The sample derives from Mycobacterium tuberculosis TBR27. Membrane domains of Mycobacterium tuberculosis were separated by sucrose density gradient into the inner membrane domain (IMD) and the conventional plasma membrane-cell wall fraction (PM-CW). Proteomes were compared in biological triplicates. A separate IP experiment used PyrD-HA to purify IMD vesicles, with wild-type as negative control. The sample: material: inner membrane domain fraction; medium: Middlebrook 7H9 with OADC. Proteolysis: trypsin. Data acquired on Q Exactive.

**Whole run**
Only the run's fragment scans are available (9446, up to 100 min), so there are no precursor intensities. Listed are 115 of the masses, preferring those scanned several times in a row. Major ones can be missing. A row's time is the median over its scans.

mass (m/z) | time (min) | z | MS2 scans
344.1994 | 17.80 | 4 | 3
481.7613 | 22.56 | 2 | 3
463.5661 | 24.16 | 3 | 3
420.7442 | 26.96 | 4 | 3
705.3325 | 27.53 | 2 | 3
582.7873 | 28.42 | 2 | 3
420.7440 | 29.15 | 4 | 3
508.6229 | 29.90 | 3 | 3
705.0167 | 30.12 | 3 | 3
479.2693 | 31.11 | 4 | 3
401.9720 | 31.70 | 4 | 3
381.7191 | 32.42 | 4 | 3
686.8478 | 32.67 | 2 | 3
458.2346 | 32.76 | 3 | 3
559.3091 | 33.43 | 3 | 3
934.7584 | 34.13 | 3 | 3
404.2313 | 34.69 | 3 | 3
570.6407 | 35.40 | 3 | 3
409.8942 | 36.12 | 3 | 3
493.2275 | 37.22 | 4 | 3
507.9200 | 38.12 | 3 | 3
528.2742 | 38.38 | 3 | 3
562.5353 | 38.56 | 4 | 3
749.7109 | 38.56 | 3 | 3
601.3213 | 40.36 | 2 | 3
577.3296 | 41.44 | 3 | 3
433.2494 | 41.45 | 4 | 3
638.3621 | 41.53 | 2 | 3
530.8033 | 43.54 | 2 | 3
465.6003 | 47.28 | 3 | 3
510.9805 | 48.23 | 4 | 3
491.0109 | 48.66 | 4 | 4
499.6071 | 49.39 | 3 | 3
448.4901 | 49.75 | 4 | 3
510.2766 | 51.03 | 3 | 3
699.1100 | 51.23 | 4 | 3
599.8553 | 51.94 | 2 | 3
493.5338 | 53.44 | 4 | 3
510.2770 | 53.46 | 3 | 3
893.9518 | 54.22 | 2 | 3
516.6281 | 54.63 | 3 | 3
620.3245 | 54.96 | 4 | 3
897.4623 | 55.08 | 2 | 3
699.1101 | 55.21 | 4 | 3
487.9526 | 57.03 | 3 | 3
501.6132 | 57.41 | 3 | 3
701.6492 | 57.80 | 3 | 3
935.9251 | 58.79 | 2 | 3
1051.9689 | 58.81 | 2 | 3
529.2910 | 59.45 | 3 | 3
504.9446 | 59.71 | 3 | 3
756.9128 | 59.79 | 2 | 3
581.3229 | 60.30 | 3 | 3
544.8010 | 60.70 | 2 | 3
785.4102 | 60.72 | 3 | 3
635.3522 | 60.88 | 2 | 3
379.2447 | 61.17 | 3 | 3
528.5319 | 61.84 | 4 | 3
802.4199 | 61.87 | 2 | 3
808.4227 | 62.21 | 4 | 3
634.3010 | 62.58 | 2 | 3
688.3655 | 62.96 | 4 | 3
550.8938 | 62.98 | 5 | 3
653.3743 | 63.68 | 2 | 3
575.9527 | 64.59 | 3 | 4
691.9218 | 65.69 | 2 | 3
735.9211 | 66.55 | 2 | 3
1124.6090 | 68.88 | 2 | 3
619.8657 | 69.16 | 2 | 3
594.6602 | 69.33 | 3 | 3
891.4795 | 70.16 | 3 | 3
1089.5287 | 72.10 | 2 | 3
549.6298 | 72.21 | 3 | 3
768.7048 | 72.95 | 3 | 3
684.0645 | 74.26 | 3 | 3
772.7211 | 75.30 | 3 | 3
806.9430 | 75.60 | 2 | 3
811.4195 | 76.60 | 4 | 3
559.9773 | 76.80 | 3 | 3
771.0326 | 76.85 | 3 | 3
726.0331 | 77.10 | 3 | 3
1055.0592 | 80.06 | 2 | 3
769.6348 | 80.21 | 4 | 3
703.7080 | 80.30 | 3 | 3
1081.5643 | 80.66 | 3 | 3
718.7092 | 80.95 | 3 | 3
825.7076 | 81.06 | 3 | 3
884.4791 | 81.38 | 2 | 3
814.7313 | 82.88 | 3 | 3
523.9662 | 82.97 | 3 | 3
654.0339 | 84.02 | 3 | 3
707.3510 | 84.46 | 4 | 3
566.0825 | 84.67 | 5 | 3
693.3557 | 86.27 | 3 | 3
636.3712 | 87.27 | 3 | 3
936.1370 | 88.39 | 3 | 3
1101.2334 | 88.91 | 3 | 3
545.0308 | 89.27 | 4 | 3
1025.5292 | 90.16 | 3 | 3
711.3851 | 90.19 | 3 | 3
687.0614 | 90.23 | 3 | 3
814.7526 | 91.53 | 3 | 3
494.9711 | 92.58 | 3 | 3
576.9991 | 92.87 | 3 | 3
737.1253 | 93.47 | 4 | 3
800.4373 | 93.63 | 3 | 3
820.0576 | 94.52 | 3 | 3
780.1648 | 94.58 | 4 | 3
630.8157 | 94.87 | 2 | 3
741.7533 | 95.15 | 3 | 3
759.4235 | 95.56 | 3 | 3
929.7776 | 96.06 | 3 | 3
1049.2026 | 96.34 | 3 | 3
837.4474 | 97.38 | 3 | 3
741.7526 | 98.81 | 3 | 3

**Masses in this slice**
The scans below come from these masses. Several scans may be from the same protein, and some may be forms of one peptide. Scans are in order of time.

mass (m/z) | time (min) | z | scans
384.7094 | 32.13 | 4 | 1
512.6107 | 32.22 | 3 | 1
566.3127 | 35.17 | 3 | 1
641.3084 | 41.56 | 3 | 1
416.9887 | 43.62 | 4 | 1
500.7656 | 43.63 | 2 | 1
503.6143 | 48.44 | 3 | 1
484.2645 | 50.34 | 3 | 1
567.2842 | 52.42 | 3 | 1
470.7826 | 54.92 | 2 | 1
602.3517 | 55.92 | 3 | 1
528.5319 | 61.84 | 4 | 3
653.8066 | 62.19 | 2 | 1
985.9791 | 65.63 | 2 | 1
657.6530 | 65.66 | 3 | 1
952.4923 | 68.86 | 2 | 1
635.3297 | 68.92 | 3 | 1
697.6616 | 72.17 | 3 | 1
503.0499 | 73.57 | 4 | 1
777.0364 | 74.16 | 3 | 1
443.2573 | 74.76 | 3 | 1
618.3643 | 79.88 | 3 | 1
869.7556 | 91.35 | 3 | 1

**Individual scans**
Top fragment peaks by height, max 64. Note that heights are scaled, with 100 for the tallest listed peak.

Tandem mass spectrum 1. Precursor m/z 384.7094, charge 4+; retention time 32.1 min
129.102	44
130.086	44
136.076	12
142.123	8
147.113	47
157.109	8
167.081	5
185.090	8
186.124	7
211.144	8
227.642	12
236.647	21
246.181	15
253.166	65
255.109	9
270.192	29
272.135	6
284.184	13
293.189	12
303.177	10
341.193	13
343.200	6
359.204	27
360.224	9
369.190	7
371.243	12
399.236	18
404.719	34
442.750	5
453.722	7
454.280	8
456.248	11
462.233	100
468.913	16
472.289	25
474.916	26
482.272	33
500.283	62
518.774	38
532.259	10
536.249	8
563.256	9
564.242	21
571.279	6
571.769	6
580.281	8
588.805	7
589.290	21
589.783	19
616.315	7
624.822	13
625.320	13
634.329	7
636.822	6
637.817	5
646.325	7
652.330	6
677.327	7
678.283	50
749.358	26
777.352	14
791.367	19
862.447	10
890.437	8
Ranking: {"LRETLDRYENVK": "almost certain"}
Peak annotations:
y7²⁺ 462.233
b2-NH3 253.166
b4 500.283
y1 147.113
y1-NH3 130.086
y1-H2O 129.102
y8²⁺ 518.774
y6²⁺ 404.719
b4-H2O 482.272
b2 270.192
y11³⁺ 474.916
a4 472.289
DRYE internal 564.242
b3 399.236
y2 246.181
a3 371.243
Imm-Y 136.076
y3 360.224
RYEN internal 563.256
y7-NH3²⁺ 453.722
b9²⁺ 588.805
DR internal 272.135
y5 652.330
y3-NH3 343.200
b10-H2O²⁺ 636.822
b7²⁺ 442.750

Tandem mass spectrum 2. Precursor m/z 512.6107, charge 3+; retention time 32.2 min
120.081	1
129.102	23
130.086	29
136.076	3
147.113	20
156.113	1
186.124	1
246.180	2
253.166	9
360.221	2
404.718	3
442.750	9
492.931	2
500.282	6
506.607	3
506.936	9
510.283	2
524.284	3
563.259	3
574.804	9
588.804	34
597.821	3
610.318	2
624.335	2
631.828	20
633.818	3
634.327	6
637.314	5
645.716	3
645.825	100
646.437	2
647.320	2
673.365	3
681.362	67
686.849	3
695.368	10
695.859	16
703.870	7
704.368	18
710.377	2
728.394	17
The same neutral mass as scan 1, at another charge and at about the same time. Recurring here: that scan's b4, b7²⁺, b9²⁺, y1, y2, y3 and y6²⁺.
Ranking: {"LRETLDRYENVK": "almost certain"}
Peak annotations:
b10²⁺ 645.825
b9²⁺ 588.804
y1-NH3 130.086
y1-H2O 129.102
y1 147.113
b6 728.394
b7²⁺ 442.750
b2-NH3 253.166
p-NH3³⁺ 506.936
b4 500.282
b10-NH3²⁺ 637.314
y6²⁺ 404.718
b11-NH3²⁺ 686.849
y10²⁺ 633.818
p-H2O³⁺ 506.607
b8²⁺ 524.284
RYEN internal 563.259
Imm-Y 136.076
b6-H2O 710.377
y2 246.180
y3 360.221

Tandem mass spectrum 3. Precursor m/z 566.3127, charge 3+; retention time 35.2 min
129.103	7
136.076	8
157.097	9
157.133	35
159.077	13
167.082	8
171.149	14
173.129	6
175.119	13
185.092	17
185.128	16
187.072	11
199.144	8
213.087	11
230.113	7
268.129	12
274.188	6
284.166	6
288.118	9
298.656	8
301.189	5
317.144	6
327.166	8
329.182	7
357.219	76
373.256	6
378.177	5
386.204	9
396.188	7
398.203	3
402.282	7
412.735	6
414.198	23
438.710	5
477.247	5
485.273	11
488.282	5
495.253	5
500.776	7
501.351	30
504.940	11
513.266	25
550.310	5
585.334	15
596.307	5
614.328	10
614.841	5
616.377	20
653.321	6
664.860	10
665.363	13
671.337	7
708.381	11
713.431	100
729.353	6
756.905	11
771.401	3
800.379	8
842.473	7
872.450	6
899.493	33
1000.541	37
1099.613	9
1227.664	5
Ranking: {"LAPSTGAVTGEPDVVRK": "almost certain"}
Peak annotations:
y6 713.431
y6²⁺ 357.219
y9 1000.541
a2 157.133
y8 899.493
y4 501.351
PSTGAV internal 513.266
PSTGA internal 414.198
y5 616.377
PS internal 185.092
b2 185.128
VV-CO internal 171.149
TG internal 159.077
y13²⁺+i 665.363
y15²⁺ 756.905
y14²⁺ 708.381
GE internal 187.072
PD internal 213.087
y15³⁺ 504.940
y13²⁺ 664.860
PS-CO internal 157.097
y10 1099.613
TGE internal 288.118
PS-H2O internal 167.082
VV internal 199.144
TGAV internal 329.182
y9²⁺ 500.776
y3 402.282
y1-H2O 129.103
y7 842.473
TGA internal 230.113
STGA internal 317.144
y7-H2O²⁺ 412.735
y12 1227.664
y10²⁺ 550.310

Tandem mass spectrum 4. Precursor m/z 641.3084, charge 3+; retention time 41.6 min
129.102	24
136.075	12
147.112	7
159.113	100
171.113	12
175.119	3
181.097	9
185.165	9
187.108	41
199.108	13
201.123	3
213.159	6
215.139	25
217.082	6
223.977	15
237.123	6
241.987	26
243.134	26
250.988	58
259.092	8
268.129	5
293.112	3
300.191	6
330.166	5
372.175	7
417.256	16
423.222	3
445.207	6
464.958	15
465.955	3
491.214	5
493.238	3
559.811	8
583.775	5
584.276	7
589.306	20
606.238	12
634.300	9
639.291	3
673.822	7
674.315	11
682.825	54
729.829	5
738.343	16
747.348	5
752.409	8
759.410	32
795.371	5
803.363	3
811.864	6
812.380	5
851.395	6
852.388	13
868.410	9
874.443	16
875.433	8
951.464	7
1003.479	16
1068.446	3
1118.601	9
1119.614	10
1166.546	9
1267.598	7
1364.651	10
Ranking: {"SVLEEPTYEDGIGDRNK": "almost certain"}
Peak annotations:
a2 159.113
y12²⁺ 682.825
b2 187.108
y7 759.410
LE internal 243.134
LE-CO internal 215.139
y1-H2O 129.102
y5 589.306
y8 874.443
y9 1003.479
y3 417.256
PT internal 199.108
GI internal 171.113
Imm-Y 136.075
PTYED internal 606.238
y12-NH3²⁺ 674.315
y12 1364.651
y10 1166.546
y15²⁺ 868.410
VL-CO internal 185.165
y11²⁺ 634.300
PT-H2O internal 181.097
y8+i 875.433
EE internal 259.092
LEE internal 372.175
y12-H2O²⁺ 673.822
y11 1267.598
y10²⁺+i 584.276
y1 147.112
b3 300.191
y14²⁺ 811.864
VL internal 213.159
y13²⁺ 747.348
y10²⁺ 583.775
EPTY internal 491.214
YE internal 293.112
y14-NH3²⁺ 803.363
y9-H2O²⁺ 493.238

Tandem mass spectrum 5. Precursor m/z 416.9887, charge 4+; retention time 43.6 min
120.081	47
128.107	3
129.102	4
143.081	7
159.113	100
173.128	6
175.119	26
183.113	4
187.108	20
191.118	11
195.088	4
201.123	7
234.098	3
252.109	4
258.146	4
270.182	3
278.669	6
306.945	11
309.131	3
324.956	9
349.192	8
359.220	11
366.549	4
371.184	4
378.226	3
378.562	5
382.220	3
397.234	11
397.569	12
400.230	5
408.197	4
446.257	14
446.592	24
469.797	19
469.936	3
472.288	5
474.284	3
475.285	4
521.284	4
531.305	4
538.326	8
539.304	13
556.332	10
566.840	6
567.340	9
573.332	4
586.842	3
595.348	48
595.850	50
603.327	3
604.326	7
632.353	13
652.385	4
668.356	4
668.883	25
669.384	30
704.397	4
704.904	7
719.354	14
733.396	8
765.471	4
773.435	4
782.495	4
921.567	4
Ranking: {"SVAAFGGHGVLIPQRR": "almost certain"}
Peak annotations:
a2 159.113
y11²⁺+i 595.850
y11²⁺ 595.348
Imm-F 120.081
y12²⁺+i 669.384
y1 175.119
y12²⁺ 668.883
b2 187.108
y8²⁺ 469.797
y12³⁺ 446.257
y4-NH3 539.304
y11³⁺+i 397.569
y11³⁺ 397.234
y9³⁺ 359.220
y4 556.332
y9²⁺ 538.326
AA internal 143.081
y10²⁺ 566.840
y4²⁺ 278.669
GGH internal 252.109
GH internal 195.088
y6 782.495
y13²⁺ 704.397
b3 258.146
y6-NH3 765.471
y8-NH3 921.567
y5-NH3 652.385
GGHG internal 309.131
PQR internal 382.220
GVL internal 270.182
y10³⁺ 378.226
y13³⁺ 469.936

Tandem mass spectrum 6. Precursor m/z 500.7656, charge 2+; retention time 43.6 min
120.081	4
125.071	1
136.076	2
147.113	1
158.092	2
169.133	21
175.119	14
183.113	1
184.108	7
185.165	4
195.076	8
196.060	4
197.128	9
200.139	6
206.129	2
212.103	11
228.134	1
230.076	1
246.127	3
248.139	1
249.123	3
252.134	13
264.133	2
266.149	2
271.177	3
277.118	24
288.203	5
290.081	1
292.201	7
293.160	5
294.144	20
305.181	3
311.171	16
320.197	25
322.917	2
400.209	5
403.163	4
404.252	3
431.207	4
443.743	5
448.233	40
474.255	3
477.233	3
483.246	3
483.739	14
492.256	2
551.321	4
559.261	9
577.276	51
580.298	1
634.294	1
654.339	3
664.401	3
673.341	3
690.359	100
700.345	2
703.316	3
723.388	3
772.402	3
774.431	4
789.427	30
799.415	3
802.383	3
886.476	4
Ranking: {"NPVLEC[Carbamidomethyl]LR": "almost certain"}
Peak annotations:
y5 690.359
y4 577.276
y3 448.233
y6 789.427
PV-CO internal 169.133
b3-NH3 294.144
b3 311.171
y1 175.119
b2 212.103
PV internal 197.128
y4-H2O 559.261
b2-NH3 195.076
a2 184.108
y7²⁺ 443.743
y2 288.203
b3-H2O 293.160
y7 886.476
y3-NH3 431.207
LEC[Carbamidomethyl] internal 403.163
y2-NH3 271.177
y6-NH3 772.402
y1-NH3 158.092
p-NH3²⁺ 492.256
EC[Carbamidomethyl] internal 290.081
Probable co-eluting peptide: ETVAHGGSVLFVGTK [z=3] - y1 147.113, y3 305.181, y4 404.252, y5 551.321, y6 664.401

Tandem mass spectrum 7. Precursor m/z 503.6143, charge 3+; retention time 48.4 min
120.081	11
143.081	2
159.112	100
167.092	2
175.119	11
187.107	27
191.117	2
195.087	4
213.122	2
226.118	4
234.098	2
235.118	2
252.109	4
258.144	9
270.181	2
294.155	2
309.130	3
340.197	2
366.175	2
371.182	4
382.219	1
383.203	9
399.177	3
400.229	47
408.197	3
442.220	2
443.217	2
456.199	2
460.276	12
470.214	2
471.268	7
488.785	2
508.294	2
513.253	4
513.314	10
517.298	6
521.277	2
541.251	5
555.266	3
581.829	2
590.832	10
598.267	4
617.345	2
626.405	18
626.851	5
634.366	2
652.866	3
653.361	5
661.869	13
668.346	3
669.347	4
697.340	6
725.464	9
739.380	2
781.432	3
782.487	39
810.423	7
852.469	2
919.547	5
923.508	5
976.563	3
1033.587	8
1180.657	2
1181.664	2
Against scan 5, this peptide measures about 156.10 Da lighter. Shared peaks include that scan's b2, b3 and y1. Moved by the same mass, divided by the ion's charge: scan 5's y4 to 400.229 (y3 here), y9²⁺ to 460.276 (y8²⁺ here), y10²⁺ to 488.785 (y9²⁺ here), y11²⁺ to 517.298 (y10²⁺ here), y12²⁺ to 590.832 (y11²⁺ here).
Ranking: {"SVAAFGGHGVLIPQR": "almost certain"}
Peak annotations:
a2 159.112
y3 400.229
y7 782.487
b2 187.107
y13²⁺ 661.869
y8²⁺ 460.276
y1 175.119
Imm-F 120.081
y11²⁺ 590.832
y4 513.314
y6 725.464
y3-NH3 383.203
b3 258.144
y10 1033.587
y10²⁺ 517.298
y8 919.547
y13-NH3²⁺ 653.361
GH internal 195.087
GGH internal 252.109
PQ internal 226.118
y9 976.563
GGHG internal 309.130
FGGH internal 399.177
GH-CO internal 167.092
y9²⁺ 488.785
AA internal 143.081
b10²⁺ 442.220
y11+i 1181.664
y11 1180.657
HGV internal 294.155
GVL internal 270.181
y3-H2O 382.219

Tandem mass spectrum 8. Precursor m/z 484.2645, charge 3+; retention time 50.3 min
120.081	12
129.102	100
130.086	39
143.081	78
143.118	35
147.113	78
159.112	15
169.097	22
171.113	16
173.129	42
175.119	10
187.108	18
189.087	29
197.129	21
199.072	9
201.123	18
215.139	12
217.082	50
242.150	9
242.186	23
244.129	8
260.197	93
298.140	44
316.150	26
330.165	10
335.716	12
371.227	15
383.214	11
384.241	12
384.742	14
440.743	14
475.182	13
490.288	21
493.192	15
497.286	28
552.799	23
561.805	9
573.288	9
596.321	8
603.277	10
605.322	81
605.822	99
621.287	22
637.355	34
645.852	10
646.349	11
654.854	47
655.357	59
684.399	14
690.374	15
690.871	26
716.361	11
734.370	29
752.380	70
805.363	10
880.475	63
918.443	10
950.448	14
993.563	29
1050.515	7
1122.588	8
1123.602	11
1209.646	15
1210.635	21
Ranking: {"AAVSEIKDFTEIK": "almost certain"}
Peak annotations:
y1-H2O 129.102
y10²⁺+i 605.822
y2 260.197
y10²⁺ 605.322
b2 143.081
y1 147.113
y6 752.380
y7 880.475
y11²⁺+i 655.357
SE internal 217.082
y11²⁺ 654.854
VSE-H2O internal 298.140
y1-NH3 130.086
AV-CO internal 143.118
y5 637.355
y8 993.563
y6-H2O 734.370
SE-CO internal 189.087
y8²⁺ 497.286
VSE internal 316.150
y9-H2O²⁺ 552.799
y2-H2O 242.186
VS-H2O internal 169.097
y4 490.288
y10+i 1210.635
VS internal 187.108
AV internal 171.113
y12²⁺ 690.374
y3-H2O 371.227
DFTE internal 493.192
VS-CO internal 159.112
y10 1209.646
y7²⁺ 440.743
Imm-F 120.081
y11-NH3²⁺ 646.349
y11-H2O²⁺ 645.852
SEI internal 330.165
b3 242.150
y9²⁺ 561.805
SE-H2O internal 199.072
KD internal 244.129

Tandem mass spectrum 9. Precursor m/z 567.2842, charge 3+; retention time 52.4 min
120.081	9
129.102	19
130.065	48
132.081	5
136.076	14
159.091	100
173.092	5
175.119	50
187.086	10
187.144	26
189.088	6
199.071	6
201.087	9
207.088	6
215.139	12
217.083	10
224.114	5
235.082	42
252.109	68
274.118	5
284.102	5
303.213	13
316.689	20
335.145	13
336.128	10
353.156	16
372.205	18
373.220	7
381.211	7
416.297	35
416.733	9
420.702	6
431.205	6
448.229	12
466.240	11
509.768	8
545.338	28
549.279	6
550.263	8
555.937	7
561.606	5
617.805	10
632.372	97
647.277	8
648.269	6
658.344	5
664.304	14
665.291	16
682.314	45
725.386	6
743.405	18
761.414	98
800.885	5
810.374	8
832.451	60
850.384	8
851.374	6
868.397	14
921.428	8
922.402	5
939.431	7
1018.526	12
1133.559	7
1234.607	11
Ranking: {"NHTITDWAESELKR": "almost certain"}
Peak annotations:
Imm-W 159.091
y6 761.414
y5 632.372
b2 252.109
y7 832.451
y1 175.119
b6 682.314
b2-NH3 235.082
y3 416.297
y4 545.338
TI-CO internal 187.144
y5²⁺ 316.689
y6-H2O 743.405
y6-H2O²⁺ 372.205
b3 353.156
b6-NH3 665.291
b6-H2O 664.304
b7 868.397
y2 303.213
b3-H2O 335.145
b4-H2O 448.229
y8 1018.526
TI internal 215.139
b4 466.240
y10 1234.607
TD internal 217.083
b3-NH3 336.128
y10²⁺ 617.805
AE internal 201.087
y7²⁺ 416.733
b8-H2O 921.428
b5-NH3 550.263
y8²⁺ 509.768
b7-H2O 850.384
b8 939.431
y6²⁺ 381.211
y9 1133.559
TD-H2O internal 199.071
b7-NH3 851.374
b5-H2O 549.279
TD-CO internal 189.088
AE-CO internal 173.092
p-NH3³⁺ 561.606
b8-NH3 922.402
a2 224.114

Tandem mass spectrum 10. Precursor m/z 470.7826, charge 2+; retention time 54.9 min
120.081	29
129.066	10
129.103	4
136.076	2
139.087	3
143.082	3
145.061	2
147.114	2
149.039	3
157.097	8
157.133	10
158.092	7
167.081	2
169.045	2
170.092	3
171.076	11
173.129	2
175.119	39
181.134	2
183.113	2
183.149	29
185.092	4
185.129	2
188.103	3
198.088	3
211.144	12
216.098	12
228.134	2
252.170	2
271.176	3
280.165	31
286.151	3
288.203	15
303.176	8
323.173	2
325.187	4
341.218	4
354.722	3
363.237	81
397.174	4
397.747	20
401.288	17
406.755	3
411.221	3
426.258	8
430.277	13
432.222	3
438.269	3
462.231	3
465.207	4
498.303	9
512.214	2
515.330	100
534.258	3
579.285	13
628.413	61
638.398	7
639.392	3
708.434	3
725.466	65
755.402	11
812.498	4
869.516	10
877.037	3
Ranking: {"AGSPLNLLR": "almost certain"}
Peak annotations:
y4 515.330
y6²⁺ 363.237
y6 725.466
y5 628.413
y1 175.119
PL-CO internal 183.149
y7-H2O²⁺ 397.747
y3 401.288
y2 288.203
PL internal 211.144
b3 216.098
b2 129.066
y8 869.516
y4-NH3 498.303
SP-CO internal 157.097
y8-H2O²⁺ 426.258
y1-NH3 158.092
y7 812.498
SP internal 185.092
LNL internal 341.218
PLN internal 325.187
y6-NH3 708.434
PLNL internal 438.269
y2-NH3 271.176
a3 188.103
b3-H2O 198.088
y7²⁺ 406.755
y6-NH3²⁺ 354.722
GS internal 145.061
LN internal 228.134
SP-H2O internal 167.081

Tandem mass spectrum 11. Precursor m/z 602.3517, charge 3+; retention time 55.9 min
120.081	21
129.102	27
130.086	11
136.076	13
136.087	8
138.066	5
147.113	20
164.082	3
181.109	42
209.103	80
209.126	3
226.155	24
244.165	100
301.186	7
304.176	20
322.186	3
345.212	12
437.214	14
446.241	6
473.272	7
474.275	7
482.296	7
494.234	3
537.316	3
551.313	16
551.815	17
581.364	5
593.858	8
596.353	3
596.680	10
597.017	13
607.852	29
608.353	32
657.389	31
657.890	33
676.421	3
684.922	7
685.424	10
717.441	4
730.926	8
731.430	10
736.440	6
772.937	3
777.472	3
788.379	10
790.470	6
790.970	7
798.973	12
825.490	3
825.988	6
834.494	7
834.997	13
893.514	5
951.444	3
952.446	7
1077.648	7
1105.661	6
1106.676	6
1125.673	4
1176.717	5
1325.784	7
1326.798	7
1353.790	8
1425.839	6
Ranking: {"HALDGIQRPLIVFTPK": "almost certain"}
Peak annotations:
y2 244.165
b2 209.103
a2 181.109
b12²⁺+i 657.890
b11²⁺+i 608.353
b12²⁺ 657.389
b11²⁺ 607.852
y1-H2O 129.102
y2-H2O 226.155
Imm-F 120.081
y1 147.113
b3-H2O 304.176
b10²⁺+i 551.815
b10²⁺ 551.313
b4 437.214
p-NH3³⁺+i 597.017
y15²⁺+i 834.997
y3 345.212
y14²⁺ 798.973
y1-NH3 130.086
b13²⁺+i 731.430
y12²⁺+i 685.424
p-NH3³⁺ 596.680
b13²⁺ 730.926
y15²⁺ 834.494
y12²⁺ 684.922
y4-H2O 474.275
y14-NH3²⁺+i 790.970
y15-NH3²⁺ 825.988
b8²⁺ 446.241
y14-NH3²⁺ 790.470
p-H2O³⁺ 596.353
b5 494.234
y15-H2O²⁺ 825.490
b3 322.186
b14-NH3²⁺ 772.937

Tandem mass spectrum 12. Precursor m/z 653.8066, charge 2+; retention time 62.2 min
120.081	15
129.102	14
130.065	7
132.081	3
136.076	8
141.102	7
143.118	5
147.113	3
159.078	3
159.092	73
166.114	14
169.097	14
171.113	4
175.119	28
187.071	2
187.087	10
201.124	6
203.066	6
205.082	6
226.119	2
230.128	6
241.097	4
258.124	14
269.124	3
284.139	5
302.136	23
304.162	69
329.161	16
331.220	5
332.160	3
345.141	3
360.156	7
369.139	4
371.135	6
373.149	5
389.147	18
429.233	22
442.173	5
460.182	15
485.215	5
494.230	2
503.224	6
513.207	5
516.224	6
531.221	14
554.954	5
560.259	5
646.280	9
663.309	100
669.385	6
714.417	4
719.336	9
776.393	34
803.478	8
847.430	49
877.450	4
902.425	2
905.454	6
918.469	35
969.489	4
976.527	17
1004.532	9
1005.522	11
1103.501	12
Ranking: {"SDWAALPFDER": "almost certain"}
Peak annotations:
y5 663.309
Imm-W 159.092
y2 304.162
y7 847.430
y8 918.469
y6 776.393
y1 175.119
b3 389.147
WAA internal 329.161
Imm-F 120.081
b4 460.182
b5 531.221
WA internal 258.124
y5-NH3 646.280
PFD internal 360.156
WA-CO internal 230.128
a5 503.224
b2 203.066
b3-H2O 371.135
DWA internal 373.149
b4-H2O 442.173
b5-H2O 513.207
y5²⁺ 332.160

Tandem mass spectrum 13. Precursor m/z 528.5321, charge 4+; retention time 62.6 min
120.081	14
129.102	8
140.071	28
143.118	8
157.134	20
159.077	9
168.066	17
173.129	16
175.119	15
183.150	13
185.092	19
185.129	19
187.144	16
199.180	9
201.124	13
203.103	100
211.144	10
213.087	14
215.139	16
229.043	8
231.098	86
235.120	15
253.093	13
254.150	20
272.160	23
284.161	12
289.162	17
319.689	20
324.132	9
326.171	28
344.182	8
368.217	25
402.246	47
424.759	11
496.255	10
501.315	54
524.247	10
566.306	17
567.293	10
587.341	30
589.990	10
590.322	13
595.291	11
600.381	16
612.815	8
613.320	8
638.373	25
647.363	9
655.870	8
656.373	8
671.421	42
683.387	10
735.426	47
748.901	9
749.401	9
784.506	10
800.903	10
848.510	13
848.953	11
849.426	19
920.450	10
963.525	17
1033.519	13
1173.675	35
Ranking: {"TELASLADHPIDLPHVIGGR": "highly likely"}
Peak annotations:
a2 203.103
b2 231.098
y5 501.315
y4 402.246
y7 735.426
y11 1173.675
y11²⁺ 587.341
b3-H2O 326.171
y6 638.373
y7²⁺ 368.217
LAS internal 272.160
LAS-H2O internal 254.150
y6²⁺ 319.689
LA-CO internal 157.134
LA internal 185.129
y3 289.162
y16³⁺ 566.306
SL-CO internal 173.129
HP internal 235.120
y1 175.119
b2-H2O 213.087
y17³⁺+i 590.322
DH internal 253.093
y8 848.510
SL internal 201.124
PI-CO internal 183.150
y8²⁺ 424.759
y16²⁺ 848.953
PI internal 211.144
b9-H2O 920.450
y17³⁺ 589.990
ADH internal 324.132
y14²⁺+i 749.401
AS internal 159.077
y12-NH3²⁺ 647.363
y14²⁺ 748.901
y12²⁺+i 656.373
b3 344.182
y12²⁺ 655.870

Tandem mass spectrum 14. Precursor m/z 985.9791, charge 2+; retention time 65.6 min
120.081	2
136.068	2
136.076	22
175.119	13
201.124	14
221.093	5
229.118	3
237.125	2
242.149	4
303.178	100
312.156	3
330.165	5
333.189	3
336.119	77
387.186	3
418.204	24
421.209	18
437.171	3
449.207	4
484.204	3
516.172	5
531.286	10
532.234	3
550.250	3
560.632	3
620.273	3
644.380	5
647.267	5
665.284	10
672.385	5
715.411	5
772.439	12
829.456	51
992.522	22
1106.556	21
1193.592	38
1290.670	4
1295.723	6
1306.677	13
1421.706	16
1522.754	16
Ranking: {"YGDITDLSNYGGALIDQR": "almost certain"}
Peak annotations:
y2 303.178
b3 336.119
y8 829.456
y11 1193.592
y3 418.204
Imm-Y 136.076
y9 992.522
y10 1106.556
a4 421.209
y13 1421.706
y14 1522.754
LS internal 201.124
y1 175.119
y12 1306.677
y7 772.439
y4 531.286
b6 665.284
y6 715.411
y5 644.380
b2 221.093
DIT internal 330.165
b6-H2O 647.267
b4 449.207
GAL internal 242.149
b5 550.250
DIT-H2O internal 312.156
b5-H2O 532.234
GDIT internal 387.186
DI internal 229.118

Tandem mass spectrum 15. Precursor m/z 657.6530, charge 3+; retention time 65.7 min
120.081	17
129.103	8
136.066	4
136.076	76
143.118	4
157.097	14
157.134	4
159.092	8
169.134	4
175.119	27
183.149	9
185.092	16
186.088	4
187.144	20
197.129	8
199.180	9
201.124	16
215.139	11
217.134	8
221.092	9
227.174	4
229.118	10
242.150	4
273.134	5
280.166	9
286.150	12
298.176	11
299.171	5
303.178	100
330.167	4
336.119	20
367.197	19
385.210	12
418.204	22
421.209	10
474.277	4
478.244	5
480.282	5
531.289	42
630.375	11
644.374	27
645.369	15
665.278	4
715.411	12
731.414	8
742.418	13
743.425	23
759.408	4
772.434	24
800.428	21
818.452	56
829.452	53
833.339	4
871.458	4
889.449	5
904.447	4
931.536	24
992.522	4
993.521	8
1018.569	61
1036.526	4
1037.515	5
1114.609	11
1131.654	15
Same neutral mass as scan 14, at another charge and at about the same time. The peaks in common include scan 14's y2, y3, y4, y5, y6, y7, y8 and y9.
Ranking: {"YGDITDLSNYGGALIDQR": "almost certain"}
Peak annotations:
y2 303.178
Imm-Y 136.076
y8 829.452
y4 531.289
y1 175.119
y5 644.374
y7 772.434
y3 418.204
IT-CO internal 187.144
b3 336.119
LS internal 201.124
y5+i 645.369
y2-NH3 286.150
y6 715.411
IT internal 215.139
DI internal 229.118
LI-CO internal 199.180
b2 221.092
IT-H2O internal 197.129
GGAL internal 299.171
y9 992.522
b6 665.278
GAL internal 242.150
y17²⁺ 904.447
GGA internal 186.088
LI internal 227.174
DIT internal 330.167

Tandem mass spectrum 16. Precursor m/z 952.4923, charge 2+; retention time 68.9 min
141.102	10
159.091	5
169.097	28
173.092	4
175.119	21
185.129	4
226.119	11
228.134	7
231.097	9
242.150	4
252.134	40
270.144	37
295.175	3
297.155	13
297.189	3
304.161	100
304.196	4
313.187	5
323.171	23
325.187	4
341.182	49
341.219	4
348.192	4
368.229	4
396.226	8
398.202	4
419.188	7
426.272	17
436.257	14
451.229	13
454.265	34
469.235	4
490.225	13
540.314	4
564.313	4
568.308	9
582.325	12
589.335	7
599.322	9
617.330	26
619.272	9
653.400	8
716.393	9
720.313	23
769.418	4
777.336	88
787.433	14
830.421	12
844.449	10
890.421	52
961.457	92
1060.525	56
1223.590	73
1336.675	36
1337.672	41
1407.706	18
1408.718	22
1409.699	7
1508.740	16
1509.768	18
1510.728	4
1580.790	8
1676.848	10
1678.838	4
Ranking: {"AGVPATALYVALGTEADER": "almost certain"}
Peak annotations:
y2 304.161
y9 961.457
y7 777.336
y11 1223.590
y10 1060.525
y8 890.421
PATA internal 341.182
y12+i 1337.672
PAT-H2O internal 252.134
PAT internal 270.144
y12 1336.675
PATAL internal 454.265
PA internal 169.097
PATALY internal 617.330
y6 720.313
y13+i 1408.718
y1 175.119
y13 1407.706
y4 490.225
y16-NH3²⁺ 830.421
y16 1676.848
b9 844.449
PA-CO internal 141.102
b7 568.308
TE internal 231.097
y5 619.272
b5 396.226
b3 228.134
y13+2i 1409.699
y3 419.188
AT internal 173.092
AL internal 185.129
a5 368.229
ALY internal 348.192
ALG internal 242.150
VALG internal 341.219
b4 325.187
a7 540.314
a4 297.189

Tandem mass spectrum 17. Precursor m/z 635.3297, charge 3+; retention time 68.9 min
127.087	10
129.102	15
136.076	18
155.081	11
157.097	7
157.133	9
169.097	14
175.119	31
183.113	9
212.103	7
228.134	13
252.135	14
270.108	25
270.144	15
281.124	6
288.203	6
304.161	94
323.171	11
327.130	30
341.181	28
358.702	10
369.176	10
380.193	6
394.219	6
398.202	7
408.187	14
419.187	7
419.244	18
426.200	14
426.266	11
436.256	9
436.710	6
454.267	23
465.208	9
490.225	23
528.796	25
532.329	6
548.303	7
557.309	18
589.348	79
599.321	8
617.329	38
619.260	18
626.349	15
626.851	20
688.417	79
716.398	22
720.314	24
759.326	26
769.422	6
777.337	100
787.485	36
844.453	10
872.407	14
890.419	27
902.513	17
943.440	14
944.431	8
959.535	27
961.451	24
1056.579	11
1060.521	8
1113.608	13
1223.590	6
The same neutral mass as scan 16, at another charge and at about the same time. Shared peaks include that scan's y4, y5, y6, y7, y8, y9, y10 and y11.
Ranking: {"AGVPATALYVALGTEADER": "almost certain"}
Peak annotations:
y7 777.337
y2 304.161
PATALY internal 617.329
y1 175.119
PATA internal 341.181
y8 890.419
y7-H2O 759.326
y9 961.451
y6 720.314
y4 490.225
PATAL internal 454.267
Imm-Y 136.076
y5 619.260
PAT internal 270.144
y9-H2O 943.440
y8-H2O 872.407
PAT-H2O internal 252.135
b3 228.134
b9 844.453
y9-NH3 944.431
y10 1060.521
y3 419.187
y8-H2O²⁺ 436.710
y11 1223.590
Probable co-eluting peptide: GVGPGDVVGIMLR [z=2] - b2 157.097, y2 288.203, y3 419.244, y4 532.329, y5 589.348, y6 688.417, y7 787.485, y8 902.513, y9 959.535, y10 1056.579, y11 1113.608

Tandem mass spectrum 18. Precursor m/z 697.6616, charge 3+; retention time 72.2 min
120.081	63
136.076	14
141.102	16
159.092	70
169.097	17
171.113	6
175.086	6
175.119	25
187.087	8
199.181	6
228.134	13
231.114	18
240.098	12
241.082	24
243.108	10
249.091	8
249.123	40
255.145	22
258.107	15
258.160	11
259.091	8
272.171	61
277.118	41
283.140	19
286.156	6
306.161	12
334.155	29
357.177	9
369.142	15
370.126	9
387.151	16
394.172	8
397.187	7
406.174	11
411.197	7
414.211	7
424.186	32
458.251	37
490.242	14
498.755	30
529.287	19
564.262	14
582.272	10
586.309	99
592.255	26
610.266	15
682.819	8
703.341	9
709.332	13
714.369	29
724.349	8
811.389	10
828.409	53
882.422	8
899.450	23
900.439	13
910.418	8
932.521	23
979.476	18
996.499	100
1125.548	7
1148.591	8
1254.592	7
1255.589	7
Ranking: {"EFFWVQEEPANQGAWPR": "almost certain"}
Peak annotations:
y9 996.499
y5 586.309
Imm-W 159.092
Imm-F 120.081
y2 272.171
y7 828.409
b2 277.118
a2 249.123
y3 458.251
b3 424.186
y9²⁺ 498.755
FW internal 334.155
y6 714.369
b4-H2O 592.255
y1 175.119
EE-H2O internal 241.082
y8 899.450
y2-NH3 255.145
PAN internal 283.140
y4 529.287
y9-NH3 979.476
PA internal 169.097
QEE internal 387.151
PA-CO internal 141.102
QE internal 258.107
b4 610.266
QEE-H2O internal 369.142
y9-NH3²⁺ 490.242
b5 709.332
y8+i 900.439
VQ internal 228.134
QE-H2O internal 240.098
FW-CO internal 306.161
b3-H2O 406.174
WV-CO internal 258.160
NQ internal 243.108
a4 582.272
y7-NH3 811.389
VQE internal 357.177
y8-NH3 882.422
y12-H2O²⁺ 682.819
EE internal 259.091
y11+i 1255.589
PANQ internal 411.197
WVQ internal 414.211
y10 1125.548
y11 1254.592
WV internal 286.156

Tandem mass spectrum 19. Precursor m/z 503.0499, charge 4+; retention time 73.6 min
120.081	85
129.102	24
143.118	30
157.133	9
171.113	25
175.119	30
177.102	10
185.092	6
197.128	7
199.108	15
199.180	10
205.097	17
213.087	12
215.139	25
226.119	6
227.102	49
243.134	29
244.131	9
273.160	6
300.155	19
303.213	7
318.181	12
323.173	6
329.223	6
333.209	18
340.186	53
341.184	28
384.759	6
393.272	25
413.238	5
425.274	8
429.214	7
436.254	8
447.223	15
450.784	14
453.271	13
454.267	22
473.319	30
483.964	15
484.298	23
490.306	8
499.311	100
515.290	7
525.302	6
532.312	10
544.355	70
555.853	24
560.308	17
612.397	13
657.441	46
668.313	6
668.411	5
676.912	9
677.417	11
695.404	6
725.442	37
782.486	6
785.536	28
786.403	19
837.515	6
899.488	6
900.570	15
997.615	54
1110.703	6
Ranking: {"FGLELPELLPDKLAGIKR": "almost certain"}
Peak annotations:
y9²⁺ 499.311
Imm-F 120.081
y5 544.355
y9 997.615
ELP internal 340.186
PE internal 227.102
y6 657.441
y13²⁺ 725.442
y4 473.319
y1 175.119
GL-CO internal 143.118
LE internal 243.134
y7 785.536
PDK internal 341.184
y7²⁺ 393.272
GL internal 171.113
LE-CO internal 215.139
y10²⁺ 555.853
y13³⁺+i 484.298
LPDK internal 454.267
b7 786.403
GLE internal 300.155
y9³⁺ 333.209
b2 205.097
b5 560.308
y13³⁺ 483.964
PE-CO internal 199.108
b4 447.223
y8 900.570
y8²⁺ 450.784
LELP internal 453.271
y11²⁺ 612.397
PD internal 213.087
b3 318.181
y12²⁺+i 677.417
a5 532.312
a2 177.102
DK internal 244.131
y12²⁺ 676.912
y9-H2O²⁺ 490.306
y2 303.213
b4-H2O 429.214
y10 1110.703
PDKLA internal 525.302
b8 899.488
y6²⁺ 329.223
PD-CO internal 185.092
y7-NH3²⁺ 384.759
GLEL internal 413.238

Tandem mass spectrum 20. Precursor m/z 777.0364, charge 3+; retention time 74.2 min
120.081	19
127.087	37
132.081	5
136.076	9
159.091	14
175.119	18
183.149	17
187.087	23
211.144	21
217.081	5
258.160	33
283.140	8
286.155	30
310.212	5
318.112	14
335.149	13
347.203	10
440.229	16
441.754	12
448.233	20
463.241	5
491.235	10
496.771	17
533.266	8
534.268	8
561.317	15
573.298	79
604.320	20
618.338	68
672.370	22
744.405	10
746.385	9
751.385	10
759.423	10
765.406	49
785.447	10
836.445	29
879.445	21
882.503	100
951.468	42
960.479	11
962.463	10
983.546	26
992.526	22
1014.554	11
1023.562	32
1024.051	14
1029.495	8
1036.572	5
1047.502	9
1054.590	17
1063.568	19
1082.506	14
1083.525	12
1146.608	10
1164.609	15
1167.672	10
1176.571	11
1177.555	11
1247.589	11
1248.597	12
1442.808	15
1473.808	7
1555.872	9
Ranking: {"VDYRPITDSEAMDAFGLLC[Carbamidomethyl]R": "almost certain"}
Peak annotations:
y5 618.338
y6 765.406
y8 951.468
y7 836.445
y3 448.233
Imm-F 120.081
y1 175.119
y4 561.317
AMD internal 318.112
y9 1082.506
y2 335.149
y9+i 1083.525
b11+i 1248.597
b11 1247.589
b8 960.479
b6 744.405
Imm-Y 136.076
b9 1047.502
b9-H2O 1029.495
b4 534.268
Probable co-eluting peptide: VWPGQAHLFQLATPLVPEATR [z=3] - b2 286.155, y3 347.203, b4 440.229, y5 573.298, y6 672.370, y7 785.447, y8 882.503, y9 983.546, y10 1054.590, y11 1167.672, y13 1442.808, y14 1555.872

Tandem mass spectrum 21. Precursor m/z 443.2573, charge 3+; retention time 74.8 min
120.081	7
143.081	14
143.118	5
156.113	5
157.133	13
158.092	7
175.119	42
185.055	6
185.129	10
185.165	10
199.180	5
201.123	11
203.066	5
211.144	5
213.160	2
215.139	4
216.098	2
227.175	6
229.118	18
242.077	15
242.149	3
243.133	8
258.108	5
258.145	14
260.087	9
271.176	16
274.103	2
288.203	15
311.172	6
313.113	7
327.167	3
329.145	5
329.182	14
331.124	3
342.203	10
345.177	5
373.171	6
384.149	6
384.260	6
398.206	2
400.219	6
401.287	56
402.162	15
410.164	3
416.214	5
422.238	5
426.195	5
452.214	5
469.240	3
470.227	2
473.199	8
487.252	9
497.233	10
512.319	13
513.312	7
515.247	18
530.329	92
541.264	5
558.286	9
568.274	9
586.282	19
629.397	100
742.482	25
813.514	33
Ranking: {"AADSGIAIVELLR": "almost certain"}
Peak annotations:
y5 629.397
y4 530.329
y3 401.287
y1 175.119
y7 813.514
y6 742.482
b7 586.282
VE internal 229.118
b6 515.247
y2-NH3 271.176
DSG-H2O internal 242.077
b5 402.162
y2 288.203
b2 143.081
SGI internal 258.145
SGIA internal 329.182
y4-H2O 512.319
IA-CO internal 157.133
VE-CO internal 201.123
b6-H2O 497.233
IVE internal 342.203
IA internal 185.129
IV-CO internal 185.165
b7-H2O 568.274
a7 558.286
DSG internal 260.087
a6 487.252
EL internal 243.133
y1-NH3 158.092
DS-H2O internal 185.055
b5-H2O 384.149
y3-NH3 384.260
LL internal 227.175
DSGI internal 373.171
DS internal 203.066
b3 258.108
LL-CO internal 199.180
EL-CO internal 215.139
GIA internal 242.149
ADSG internal 331.124
ADS internal 274.103
IV internal 213.160

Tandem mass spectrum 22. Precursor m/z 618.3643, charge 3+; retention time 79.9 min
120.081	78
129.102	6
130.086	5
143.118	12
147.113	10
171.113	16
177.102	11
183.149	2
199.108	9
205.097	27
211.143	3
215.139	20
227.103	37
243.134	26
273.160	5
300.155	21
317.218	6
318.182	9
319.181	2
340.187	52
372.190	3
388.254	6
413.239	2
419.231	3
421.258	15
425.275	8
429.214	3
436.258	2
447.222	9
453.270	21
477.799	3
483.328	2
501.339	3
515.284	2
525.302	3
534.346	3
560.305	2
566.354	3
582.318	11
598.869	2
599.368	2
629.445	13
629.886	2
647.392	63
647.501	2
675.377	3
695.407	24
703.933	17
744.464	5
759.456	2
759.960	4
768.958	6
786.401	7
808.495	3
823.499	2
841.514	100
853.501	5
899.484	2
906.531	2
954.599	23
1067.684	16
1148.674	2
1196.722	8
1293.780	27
Compared with scan 19, this peptide measures about 156.10 Da lighter. Recurring here: that scan's b2, b3, b4, b5, b7 and b8. Moved by the same mass: that scan's y2 to 147.113 (y1 here), y4 to 317.218 (y3 here), y5 to 388.254 (y4 here), y6 to 501.339 (y5 here), y7 to 629.445 (y6 here).
Ranking: {"FGLELPELLPDKLAGIK": "almost certain"}
Peak annotations:
y8 841.514
Imm-F 120.081
y12²⁺ 647.392
ELP internal 340.187
PE internal 227.103
b2 205.097
y12 1293.780
LE internal 243.134
y9 954.599
GLE internal 300.155
LELP internal 453.270
LE-CO internal 215.139
y13²⁺ 703.933
y10 1067.684
GL internal 171.113
y8²⁺ 421.258
y6 629.445
GL-CO internal 143.118
a2 177.102
PDKLAG internal 582.318
y1 147.113
b3 318.182
b4 447.222
PE-CO internal 199.108
y11 1196.722
b7 786.401
y3 317.218
y1-H2O 129.102
y4 388.254
y16²⁺ 853.501
y1-NH3 130.086
y7 744.464
y5 501.339
y9²⁺ 477.799
b4-H2O 429.214
PDKLA internal 525.302
LP internal 211.143
y10²⁺ 534.346
a4 419.231
GLEL internal 413.239
y11²⁺+i 599.368
y8-H2O 823.499
y11²⁺ 598.869
b3+i 319.181
LP-CO internal 183.149
y14-H2O²⁺ 759.456
b8 899.484
b5 560.305

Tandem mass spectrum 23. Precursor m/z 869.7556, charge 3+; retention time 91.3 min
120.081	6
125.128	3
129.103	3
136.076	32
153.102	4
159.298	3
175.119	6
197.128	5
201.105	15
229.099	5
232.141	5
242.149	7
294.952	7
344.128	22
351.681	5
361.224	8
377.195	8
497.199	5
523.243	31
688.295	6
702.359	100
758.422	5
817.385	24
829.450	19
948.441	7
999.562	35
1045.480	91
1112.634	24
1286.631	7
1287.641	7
Ranking: {"LGAFPIGPVFGDDYLPMDPVEAMR": "highly likely"}
Peak annotations:
y6 702.359
y9 1045.480
b10 999.562
Imm-Y 136.076
y9²⁺ 523.243
y7 817.385
PMD internal 344.128
PM-CO internal 201.105
y3 377.195
b13+i 1287.641
b13 1286.631
b3 242.149
Imm-F 120.081
y1 175.119
y6²⁺ 351.681
PM internal 229.099
PV internal 197.128
b2-H2O 153.102

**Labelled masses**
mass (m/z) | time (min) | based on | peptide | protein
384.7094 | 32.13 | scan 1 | LRETLDRYENVK | kgd
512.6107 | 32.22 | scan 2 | LRETLDRYENVK | kgd
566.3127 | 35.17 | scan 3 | LAPSTGAVTGEPDVVRK | Lipoprotein lppZ (A0AB33T1D7)
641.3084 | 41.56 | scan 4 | SVLEEPTYEDGIGDRNK | kgd
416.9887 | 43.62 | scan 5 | SVAAFGGHGVLIPQRR | Rv3579c
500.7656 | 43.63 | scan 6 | NPVLEC[Carbamidomethyl]LR | Rv3579c
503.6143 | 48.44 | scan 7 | SVAAFGGHGVLIPQR | Rv3579c
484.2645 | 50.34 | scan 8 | AAVSEIKDFTEIK | kgd
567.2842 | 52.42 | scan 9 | NHTITDWAESELKR | Alpha/beta hydrolase (A0A045GLL2)
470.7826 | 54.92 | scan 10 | AGSPLNLLR | rocA
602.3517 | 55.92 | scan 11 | HALDGIQRPLIVFTPK | kgd
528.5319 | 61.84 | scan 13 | TELASLADHPIDLPHVIGGR | rocA
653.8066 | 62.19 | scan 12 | SDWAALPFDER | rocA
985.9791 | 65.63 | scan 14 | YGDITDLSNYGGALIDQR | rocA
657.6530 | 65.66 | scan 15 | YGDITDLSNYGGALIDQR | rocA
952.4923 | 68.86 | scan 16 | AGVPATALYVALGTEADER | Rv3579c
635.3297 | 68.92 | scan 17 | AGVPATALYVALGTEADER | Rv3579c
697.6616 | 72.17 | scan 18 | EFFWVQEEPANQGAWPR | kgd
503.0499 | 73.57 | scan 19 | FGLELPELLPDKLAGIKR | kgd
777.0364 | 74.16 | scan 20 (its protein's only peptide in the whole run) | VDYRPITDSEAMDAFGLLC[Carbamidomethyl]R | trpB (rests on one peptide)
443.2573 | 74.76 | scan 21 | AADSGIAIVELLR | Rv3579c
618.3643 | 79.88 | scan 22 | FGLELPELLPDKLAGIK | kgd
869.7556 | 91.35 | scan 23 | LGAFPIGPVFGDDYLPMDPVEAMR | lipT

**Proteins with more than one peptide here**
- Scans 1, 2, 4, 8, 11, 18, 19 and 22: 7 peptides of Multifunctional 2-oxoglutarate metabolism enzyme (kgd, P9WIS5). These scans cover residues 1059-1074, 1081-1093, 1096-1112 and 1155-1201 of its 1231 residues.
- Scans 5, 6, 7, 16, 17 and 21: 5 peptides of Uncharacterized tRNA/rRNA methyltransferase Rv3579c (Rv3579c, P9WFY5). These scans cover residues 74-100, 108-120 and 180-195 of its 322 residues.
- Scans 10, 12, 13, 14 and 15: 4 peptides of L-glutamate gamma-semialdehyde dehydrogenase (rocA, O50443). These scans cover residues 30-49, 93-103, 356-373 and 510-518 of its 543 residues.